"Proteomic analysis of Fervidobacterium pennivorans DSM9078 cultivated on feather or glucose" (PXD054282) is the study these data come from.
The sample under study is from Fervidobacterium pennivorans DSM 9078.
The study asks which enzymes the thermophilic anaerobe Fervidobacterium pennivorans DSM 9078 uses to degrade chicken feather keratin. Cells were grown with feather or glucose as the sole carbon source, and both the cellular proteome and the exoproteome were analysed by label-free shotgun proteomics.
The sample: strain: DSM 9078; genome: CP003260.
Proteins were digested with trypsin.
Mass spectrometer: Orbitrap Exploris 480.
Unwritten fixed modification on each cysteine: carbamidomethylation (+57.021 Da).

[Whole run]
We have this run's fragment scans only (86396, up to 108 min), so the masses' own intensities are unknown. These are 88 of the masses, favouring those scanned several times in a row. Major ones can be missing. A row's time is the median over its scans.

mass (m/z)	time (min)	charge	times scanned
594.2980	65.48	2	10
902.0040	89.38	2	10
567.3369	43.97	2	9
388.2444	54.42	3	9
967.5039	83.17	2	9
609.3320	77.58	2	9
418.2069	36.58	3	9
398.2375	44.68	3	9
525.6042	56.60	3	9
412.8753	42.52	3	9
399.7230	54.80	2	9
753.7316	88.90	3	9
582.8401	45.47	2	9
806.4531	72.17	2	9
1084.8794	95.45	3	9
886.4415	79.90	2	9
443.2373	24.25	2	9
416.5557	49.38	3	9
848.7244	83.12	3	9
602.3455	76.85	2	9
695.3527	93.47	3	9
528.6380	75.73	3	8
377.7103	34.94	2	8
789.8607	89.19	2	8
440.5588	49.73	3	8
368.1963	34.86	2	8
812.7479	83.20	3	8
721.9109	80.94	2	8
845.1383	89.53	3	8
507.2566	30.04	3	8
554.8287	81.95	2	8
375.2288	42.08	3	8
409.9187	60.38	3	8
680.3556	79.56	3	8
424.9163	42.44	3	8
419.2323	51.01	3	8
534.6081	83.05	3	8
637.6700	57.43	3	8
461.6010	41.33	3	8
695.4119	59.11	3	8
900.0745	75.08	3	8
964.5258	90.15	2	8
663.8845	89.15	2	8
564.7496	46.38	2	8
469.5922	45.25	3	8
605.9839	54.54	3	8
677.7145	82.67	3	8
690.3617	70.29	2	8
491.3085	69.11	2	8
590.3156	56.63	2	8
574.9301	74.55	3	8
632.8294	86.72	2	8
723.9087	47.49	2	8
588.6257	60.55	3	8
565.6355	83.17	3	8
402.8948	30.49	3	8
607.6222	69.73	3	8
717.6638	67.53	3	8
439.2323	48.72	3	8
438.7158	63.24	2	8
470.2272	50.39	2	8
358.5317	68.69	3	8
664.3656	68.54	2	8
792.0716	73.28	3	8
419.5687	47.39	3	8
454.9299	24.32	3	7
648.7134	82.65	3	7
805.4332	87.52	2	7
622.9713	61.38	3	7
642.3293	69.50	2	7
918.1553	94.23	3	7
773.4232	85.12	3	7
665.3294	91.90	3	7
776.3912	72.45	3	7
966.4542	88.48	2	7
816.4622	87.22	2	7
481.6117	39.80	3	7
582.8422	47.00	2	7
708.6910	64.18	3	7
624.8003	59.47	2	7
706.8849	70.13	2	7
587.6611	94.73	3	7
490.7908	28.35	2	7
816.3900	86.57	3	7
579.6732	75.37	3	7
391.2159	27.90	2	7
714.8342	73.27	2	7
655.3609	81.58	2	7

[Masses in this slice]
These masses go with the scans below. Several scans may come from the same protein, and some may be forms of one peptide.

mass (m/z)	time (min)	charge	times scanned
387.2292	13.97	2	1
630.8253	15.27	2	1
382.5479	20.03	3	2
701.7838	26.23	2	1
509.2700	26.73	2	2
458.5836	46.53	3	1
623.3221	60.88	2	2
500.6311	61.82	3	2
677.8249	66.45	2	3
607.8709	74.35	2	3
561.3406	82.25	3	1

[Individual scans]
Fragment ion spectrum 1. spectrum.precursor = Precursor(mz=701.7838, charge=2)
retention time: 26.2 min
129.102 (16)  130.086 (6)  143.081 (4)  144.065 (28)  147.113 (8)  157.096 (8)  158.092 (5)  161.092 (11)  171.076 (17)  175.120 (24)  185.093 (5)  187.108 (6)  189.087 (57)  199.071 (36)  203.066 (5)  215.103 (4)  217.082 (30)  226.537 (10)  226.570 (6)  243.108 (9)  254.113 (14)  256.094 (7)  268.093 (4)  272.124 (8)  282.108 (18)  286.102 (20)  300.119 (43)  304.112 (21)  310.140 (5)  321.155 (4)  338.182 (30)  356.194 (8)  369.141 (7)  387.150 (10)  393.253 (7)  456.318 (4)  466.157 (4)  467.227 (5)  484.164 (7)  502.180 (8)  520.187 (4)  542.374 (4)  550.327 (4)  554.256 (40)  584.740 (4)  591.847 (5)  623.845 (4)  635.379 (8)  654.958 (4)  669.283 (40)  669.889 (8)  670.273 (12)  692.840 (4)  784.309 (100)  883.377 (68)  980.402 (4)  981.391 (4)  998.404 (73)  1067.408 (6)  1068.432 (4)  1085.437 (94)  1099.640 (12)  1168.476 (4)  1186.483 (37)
Proposed peptide: unknown

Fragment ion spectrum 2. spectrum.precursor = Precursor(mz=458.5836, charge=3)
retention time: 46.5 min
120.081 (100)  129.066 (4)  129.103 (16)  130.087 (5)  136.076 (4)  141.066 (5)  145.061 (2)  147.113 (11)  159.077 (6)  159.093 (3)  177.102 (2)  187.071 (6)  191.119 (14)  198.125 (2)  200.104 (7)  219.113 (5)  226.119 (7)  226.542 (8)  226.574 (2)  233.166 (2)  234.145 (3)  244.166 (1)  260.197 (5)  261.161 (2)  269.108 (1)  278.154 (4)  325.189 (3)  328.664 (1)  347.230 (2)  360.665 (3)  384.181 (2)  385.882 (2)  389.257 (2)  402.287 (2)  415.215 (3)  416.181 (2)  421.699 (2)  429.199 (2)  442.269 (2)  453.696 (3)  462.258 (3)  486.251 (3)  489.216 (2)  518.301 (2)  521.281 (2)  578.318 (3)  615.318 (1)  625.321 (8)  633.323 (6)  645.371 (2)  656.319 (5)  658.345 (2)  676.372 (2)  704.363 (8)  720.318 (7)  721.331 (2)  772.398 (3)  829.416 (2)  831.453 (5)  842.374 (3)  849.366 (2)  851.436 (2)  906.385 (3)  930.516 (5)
Proposed peptide: FAPQVWNEVRK (99%)
Assignments:
m/z 147.113: y1
m/z 402.287: y3
m/z 645.371: y5
m/z 831.453: y6
m/z 930.516: y7
m/z 578.318: y9²⁺
m/z 385.882: y9³⁺
m/z 219.113: b2
m/z 129.103: y1-H2O
m/z 130.087: y1-NH3
m/z 521.281: y8-NH3²⁺
m/z 191.119: a2
m/z 198.125: internal PQ-CO
m/z 226.119: internal PQ
m/z 325.189: internal PQV
m/z 120.081: F immonium
m/z 159.093: W immonium

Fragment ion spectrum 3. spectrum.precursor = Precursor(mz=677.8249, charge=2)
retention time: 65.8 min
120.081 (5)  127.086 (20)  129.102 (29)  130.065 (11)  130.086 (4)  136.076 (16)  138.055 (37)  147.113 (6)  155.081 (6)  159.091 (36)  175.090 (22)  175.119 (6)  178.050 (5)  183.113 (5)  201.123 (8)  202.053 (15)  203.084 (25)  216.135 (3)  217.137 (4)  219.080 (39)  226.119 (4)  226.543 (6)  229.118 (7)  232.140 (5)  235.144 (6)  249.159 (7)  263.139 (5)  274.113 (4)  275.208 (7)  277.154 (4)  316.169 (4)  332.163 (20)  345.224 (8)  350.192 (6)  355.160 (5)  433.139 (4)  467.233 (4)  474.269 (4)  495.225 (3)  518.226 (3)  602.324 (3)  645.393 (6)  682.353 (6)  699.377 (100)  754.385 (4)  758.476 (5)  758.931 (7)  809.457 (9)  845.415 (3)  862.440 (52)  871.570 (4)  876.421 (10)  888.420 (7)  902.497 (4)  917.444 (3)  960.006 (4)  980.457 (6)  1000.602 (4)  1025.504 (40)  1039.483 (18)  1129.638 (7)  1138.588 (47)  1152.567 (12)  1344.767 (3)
Proposed peptide: unknown

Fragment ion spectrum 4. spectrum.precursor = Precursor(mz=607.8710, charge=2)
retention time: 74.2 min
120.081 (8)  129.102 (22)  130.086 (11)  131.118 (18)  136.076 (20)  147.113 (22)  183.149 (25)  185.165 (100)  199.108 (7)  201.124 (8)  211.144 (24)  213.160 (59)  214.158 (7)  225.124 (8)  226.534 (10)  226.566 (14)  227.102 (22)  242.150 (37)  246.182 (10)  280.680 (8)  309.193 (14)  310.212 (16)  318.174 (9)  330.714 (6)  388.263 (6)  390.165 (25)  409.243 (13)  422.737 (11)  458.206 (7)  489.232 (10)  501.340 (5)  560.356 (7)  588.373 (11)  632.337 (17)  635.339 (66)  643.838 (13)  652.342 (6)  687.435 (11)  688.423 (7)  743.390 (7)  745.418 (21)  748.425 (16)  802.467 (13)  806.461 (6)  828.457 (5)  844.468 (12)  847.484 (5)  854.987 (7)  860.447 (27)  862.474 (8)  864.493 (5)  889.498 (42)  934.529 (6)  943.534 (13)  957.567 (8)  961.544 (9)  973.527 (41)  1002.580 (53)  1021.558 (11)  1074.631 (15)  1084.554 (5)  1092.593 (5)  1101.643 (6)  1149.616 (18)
Proposed peptide: IVLSDVSLQLK (99%)
Assignments:
m/z 147.113: y1
m/z 501.340: y4
m/z 588.373: y5
m/z 687.435: y6
m/z 802.467: y7
m/z 889.498: y8
m/z 1002.580: y9
m/z 1101.643: y10
m/z 213.160: b2
m/z 129.102: y1-H2O
m/z 130.086: y1-NH3
m/z 185.165: a2
Probable co-eluting peptide: IPLVLHGASSVLPEYVK/3 at m/z 608.02, with b2 211.144, y2 246.182, y3 409.243, y5 635.339, y6 748.425, y8 934.529, y9 1021.558, b11 1074.631, y10 1092.593, y11 1149.616

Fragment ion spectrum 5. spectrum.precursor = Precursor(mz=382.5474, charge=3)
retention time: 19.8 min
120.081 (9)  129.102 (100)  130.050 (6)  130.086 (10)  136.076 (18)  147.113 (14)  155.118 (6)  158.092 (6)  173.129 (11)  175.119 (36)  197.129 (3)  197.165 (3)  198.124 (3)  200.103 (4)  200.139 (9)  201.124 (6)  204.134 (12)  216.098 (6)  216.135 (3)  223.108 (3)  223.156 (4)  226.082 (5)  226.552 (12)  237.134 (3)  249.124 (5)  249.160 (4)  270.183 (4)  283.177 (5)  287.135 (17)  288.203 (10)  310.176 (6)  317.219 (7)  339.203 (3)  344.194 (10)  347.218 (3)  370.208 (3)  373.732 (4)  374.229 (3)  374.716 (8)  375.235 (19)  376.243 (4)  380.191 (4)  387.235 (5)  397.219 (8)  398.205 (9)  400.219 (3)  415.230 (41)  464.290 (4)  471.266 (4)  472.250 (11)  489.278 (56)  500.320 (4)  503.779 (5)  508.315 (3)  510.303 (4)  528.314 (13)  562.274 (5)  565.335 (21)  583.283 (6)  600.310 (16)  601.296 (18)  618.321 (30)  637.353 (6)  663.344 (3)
Proposed peptide: KSQALENSLR (99%)
Assignments:
m/z 175.119: y1
m/z 288.203: y2
m/z 375.235: y3
m/z 489.278: y4
m/z 618.321: y5
m/z 216.135: b2
m/z 344.194: b3
m/z 415.230: b4
m/z 528.314: b5
m/z 158.092: y1-NH3
m/z 471.266: y4-H2O
m/z 472.250: y4-NH3
m/z 600.310: y5-H2O
m/z 601.296: y5-NH3
m/z 198.124: b2-H2O
m/z 397.219: b4-H2O
m/z 398.205: b4-NH3
m/z 510.303: b5-H2O
m/z 387.235: a4
m/z 500.320: a5
m/z 173.129: internal SL-CO
m/z 200.103: internal QA
m/z 201.124: internal SL
m/z 216.098: internal SQ
m/z 287.135: internal SQA
m/z 400.219: internal SQAL

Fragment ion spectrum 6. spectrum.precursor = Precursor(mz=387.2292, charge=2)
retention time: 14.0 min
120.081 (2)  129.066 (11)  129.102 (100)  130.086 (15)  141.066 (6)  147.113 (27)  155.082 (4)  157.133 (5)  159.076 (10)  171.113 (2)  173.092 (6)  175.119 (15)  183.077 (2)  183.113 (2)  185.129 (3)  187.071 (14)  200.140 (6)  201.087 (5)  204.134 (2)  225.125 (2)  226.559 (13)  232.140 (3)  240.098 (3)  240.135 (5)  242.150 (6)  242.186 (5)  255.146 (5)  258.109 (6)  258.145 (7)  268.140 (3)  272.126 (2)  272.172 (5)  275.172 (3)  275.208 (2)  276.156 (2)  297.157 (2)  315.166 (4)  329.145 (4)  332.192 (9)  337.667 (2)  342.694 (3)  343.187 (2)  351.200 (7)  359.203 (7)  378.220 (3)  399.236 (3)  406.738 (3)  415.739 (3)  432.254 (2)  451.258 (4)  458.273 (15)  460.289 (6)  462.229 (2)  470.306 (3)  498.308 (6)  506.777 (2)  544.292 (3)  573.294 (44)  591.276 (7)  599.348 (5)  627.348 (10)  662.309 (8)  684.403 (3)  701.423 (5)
Proposed peptide: unidentified

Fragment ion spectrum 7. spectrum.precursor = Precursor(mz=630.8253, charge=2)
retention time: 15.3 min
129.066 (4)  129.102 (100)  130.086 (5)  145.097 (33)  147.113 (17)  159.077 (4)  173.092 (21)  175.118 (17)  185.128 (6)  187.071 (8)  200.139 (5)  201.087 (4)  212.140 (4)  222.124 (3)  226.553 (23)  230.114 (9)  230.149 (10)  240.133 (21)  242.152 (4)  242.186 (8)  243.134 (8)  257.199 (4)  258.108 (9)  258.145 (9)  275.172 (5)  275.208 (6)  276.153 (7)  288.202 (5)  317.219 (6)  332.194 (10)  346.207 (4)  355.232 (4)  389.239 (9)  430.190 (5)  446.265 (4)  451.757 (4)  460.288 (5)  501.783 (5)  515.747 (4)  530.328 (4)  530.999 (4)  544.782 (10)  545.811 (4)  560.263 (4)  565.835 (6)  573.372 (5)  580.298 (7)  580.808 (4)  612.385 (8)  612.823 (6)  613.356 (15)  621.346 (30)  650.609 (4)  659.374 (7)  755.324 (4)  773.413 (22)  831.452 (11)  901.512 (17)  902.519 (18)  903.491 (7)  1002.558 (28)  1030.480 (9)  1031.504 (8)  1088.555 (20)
Proposed peptide: unassigned

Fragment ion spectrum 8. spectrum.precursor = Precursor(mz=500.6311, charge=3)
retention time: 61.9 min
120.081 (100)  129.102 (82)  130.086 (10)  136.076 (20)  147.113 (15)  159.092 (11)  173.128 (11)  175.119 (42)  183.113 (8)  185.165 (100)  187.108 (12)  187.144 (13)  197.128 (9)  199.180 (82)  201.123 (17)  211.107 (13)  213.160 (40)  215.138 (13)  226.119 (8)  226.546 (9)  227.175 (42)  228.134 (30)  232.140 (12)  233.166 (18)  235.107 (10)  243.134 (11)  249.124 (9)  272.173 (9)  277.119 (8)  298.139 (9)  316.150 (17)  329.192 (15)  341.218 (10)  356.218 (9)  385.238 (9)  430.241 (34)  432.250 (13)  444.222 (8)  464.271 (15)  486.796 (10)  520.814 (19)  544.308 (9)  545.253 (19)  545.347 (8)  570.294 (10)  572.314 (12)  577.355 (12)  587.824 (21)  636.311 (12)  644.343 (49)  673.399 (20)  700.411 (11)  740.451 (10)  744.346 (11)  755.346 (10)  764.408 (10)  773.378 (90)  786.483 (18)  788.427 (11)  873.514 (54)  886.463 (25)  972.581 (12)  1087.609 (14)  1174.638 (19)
Relative to scan 4, the neutral mass is about 285.14 Da heavier. The peaks in common include scan 4's b2. Moved by the same mass: scan 4's y4 to 786.483 (y6 here), y5 to 873.514 (y7 here), y6 to 972.581 (y8 here), y7 to 1087.609 (y9 here), y8 to 1174.638 (y10 here).
Proposed peptide: IVLSDVSLQLKER (99%)
Assignments:
m/z 175.119: y1
m/z 673.399: y5
m/z 786.483: y6
m/z 873.514: y7
m/z 972.581: y8
m/z 486.796: y8²⁺
m/z 1087.609: y9
m/z 544.308: y9²⁺
m/z 1174.638: y10
m/z 587.824: y10²⁺
m/z 213.160: b2
m/z 185.165: a2
m/z 298.139: internal LSD-H2O
m/z 316.150: internal LSD

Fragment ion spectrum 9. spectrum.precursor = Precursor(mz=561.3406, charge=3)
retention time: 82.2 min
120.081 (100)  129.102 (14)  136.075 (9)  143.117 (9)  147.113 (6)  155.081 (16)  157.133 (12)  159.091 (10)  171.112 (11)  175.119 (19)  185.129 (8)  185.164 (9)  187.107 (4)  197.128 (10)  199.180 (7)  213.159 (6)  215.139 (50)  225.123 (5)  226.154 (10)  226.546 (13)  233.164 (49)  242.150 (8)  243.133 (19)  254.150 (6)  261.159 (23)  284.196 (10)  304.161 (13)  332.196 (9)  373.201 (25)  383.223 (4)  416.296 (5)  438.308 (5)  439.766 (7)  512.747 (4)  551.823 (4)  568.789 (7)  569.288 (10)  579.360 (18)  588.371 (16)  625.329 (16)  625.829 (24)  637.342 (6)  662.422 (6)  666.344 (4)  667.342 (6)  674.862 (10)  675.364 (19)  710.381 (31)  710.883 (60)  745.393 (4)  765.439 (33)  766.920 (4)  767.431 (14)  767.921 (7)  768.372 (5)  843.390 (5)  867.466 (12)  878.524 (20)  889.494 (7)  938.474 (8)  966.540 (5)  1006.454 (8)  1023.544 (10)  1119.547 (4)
Against scan 4, the neutral mass is about 467.27 Da heavier. The peaks in common include scan 4's y1, y5 and y8.
Proposed peptide: ELPKIVLSDVSLQLK (90%)
Assignments:
m/z 147.113: y1
m/z 588.371: y5
m/z 889.494: y8
m/z 243.133: b2
m/z 129.102: y1-H2O
m/z 225.123: b2-H2O
m/z 662.422: b6-H2O
m/z 215.139: a2

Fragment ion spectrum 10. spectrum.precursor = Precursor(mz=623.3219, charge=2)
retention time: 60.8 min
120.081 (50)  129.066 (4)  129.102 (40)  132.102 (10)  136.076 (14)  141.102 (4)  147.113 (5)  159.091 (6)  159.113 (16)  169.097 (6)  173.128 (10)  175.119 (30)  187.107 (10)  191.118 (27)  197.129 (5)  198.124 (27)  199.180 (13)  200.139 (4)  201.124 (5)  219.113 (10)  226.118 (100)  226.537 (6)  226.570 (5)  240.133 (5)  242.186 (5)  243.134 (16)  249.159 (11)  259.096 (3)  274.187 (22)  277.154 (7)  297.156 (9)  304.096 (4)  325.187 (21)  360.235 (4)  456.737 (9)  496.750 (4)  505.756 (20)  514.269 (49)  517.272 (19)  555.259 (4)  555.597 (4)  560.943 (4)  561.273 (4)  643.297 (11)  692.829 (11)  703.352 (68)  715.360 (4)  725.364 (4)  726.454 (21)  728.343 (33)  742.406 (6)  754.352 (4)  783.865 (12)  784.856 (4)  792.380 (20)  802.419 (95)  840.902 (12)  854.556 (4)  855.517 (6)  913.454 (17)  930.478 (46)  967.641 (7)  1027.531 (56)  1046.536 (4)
Against scan 2, the neutral mass is about 128.10 Da lighter. Recurring here: that scan's b2. Shifted by that mass, divided by the ion's charge: scan 2's y3 to 274.187 (y2 here), y5 to 517.272 (y4 here), y6 to 703.352 (y5 here), y7 to 802.419 (y6 here), y9²⁺ to 514.269 (y8²⁺ here).
Proposed peptide: FAPQVWNEVR (99%)
Assignments:
m/z 175.119: y1
m/z 274.187: y2
m/z 517.272: y4
m/z 703.352: y5
m/z 802.419: y6
m/z 930.478: y7
m/z 1027.531: y8
m/z 514.269: y8²⁺
m/z 219.113: b2
m/z 913.454: y7-NH3
m/z 456.737: y7-H2O²⁺
m/z 505.756: y8-NH3²⁺
m/z 191.118: a2
m/z 141.102: internal AP-CO
m/z 169.097: internal AP
m/z 198.124: internal PQ-CO
m/z 226.118: internal PQ
m/z 297.156: internal APQ
m/z 325.187: internal PQV
m/z 754.352: internal PQVWNE
m/z 120.081: F immonium
m/z 159.091: W immonium

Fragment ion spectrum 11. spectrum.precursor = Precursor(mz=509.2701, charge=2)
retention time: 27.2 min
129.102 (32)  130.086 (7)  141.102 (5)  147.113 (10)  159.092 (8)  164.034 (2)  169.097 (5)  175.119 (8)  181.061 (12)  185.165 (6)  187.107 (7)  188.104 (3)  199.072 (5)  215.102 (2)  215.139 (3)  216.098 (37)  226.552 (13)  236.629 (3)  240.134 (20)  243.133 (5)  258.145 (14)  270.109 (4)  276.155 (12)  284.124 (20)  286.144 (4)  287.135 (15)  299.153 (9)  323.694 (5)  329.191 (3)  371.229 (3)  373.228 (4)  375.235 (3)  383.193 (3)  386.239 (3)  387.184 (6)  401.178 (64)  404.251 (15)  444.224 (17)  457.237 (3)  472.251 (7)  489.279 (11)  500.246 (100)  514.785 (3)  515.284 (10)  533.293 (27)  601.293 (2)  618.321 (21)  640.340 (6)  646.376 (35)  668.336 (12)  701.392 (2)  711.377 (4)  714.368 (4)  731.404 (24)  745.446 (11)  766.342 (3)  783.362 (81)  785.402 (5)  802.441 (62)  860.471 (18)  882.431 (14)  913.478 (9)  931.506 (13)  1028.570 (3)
Relative to scan 5, this peptide measures about 128.09 Da lighter. Recurring here: scan 5's y1, y3, y4 and y5. Moved by the same mass: that scan's b3 to 216.098 (b2 here), b4 to 287.135 (b3 here).
Proposed peptide: SQALENSLR (99%)
Assignments:
m/z 175.119: y1
m/z 375.235: y3
m/z 489.279: y4
m/z 618.321: y5
m/z 731.404: y6
m/z 802.441: y7
m/z 216.098: b2
m/z 287.135: b3
m/z 472.251: y4-NH3
m/z 236.629: y4-NH3²⁺
m/z 601.293: y5-NH3
m/z 913.478: y8-NH3
m/z 457.237: y8-NH3²⁺
m/z 199.072: b2-NH3
m/z 270.109: b3-NH3
m/z 383.193: b4-NH3
m/z 188.104: a2
Probable co-eluting peptide: REDVPADVIEKEK/3 at m/z 509.94, with y1 147.113, y2 276.155, b3 401.178, y3 404.251, b4 500.246, y4 533.293, y5 646.376, b6 668.336, y6 745.446, b7 783.362, y7 860.471, b8 882.431, y8 931.506

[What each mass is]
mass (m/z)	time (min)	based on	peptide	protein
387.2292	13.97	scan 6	unlabelled	-
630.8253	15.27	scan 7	unlabelled	-
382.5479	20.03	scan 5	KSQALENSLR	HD superfamily hydrolase (H9UD31)
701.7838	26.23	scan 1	unlabelled	-
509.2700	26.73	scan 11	SQALENSLR	HD superfamily hydrolase (H9UD31)
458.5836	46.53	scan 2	FAPQVWNEVRK	HD superfamily hydrolase (H9UD31)
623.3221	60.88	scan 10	FAPQVWNEVR	HD superfamily hydrolase (H9UD31)
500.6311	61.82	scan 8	IVLSDVSLQLKER	HD superfamily hydrolase (H9UD31)
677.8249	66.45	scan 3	unlabelled	-
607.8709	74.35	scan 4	IVLSDVSLQLK	HD superfamily hydrolase (H9UD31)
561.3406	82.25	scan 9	ELPKIVLSDVSLQLK	HD superfamily hydrolase (H9UD31)

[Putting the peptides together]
- Scans 2, 4, 5, 8, 9, 10 and 11: 7 peptides of HD superfamily hydrolase (Ferpe_1347, H9UD31). These scans cover residues 55-64, 70-86 and 90-100 of its 361 residues.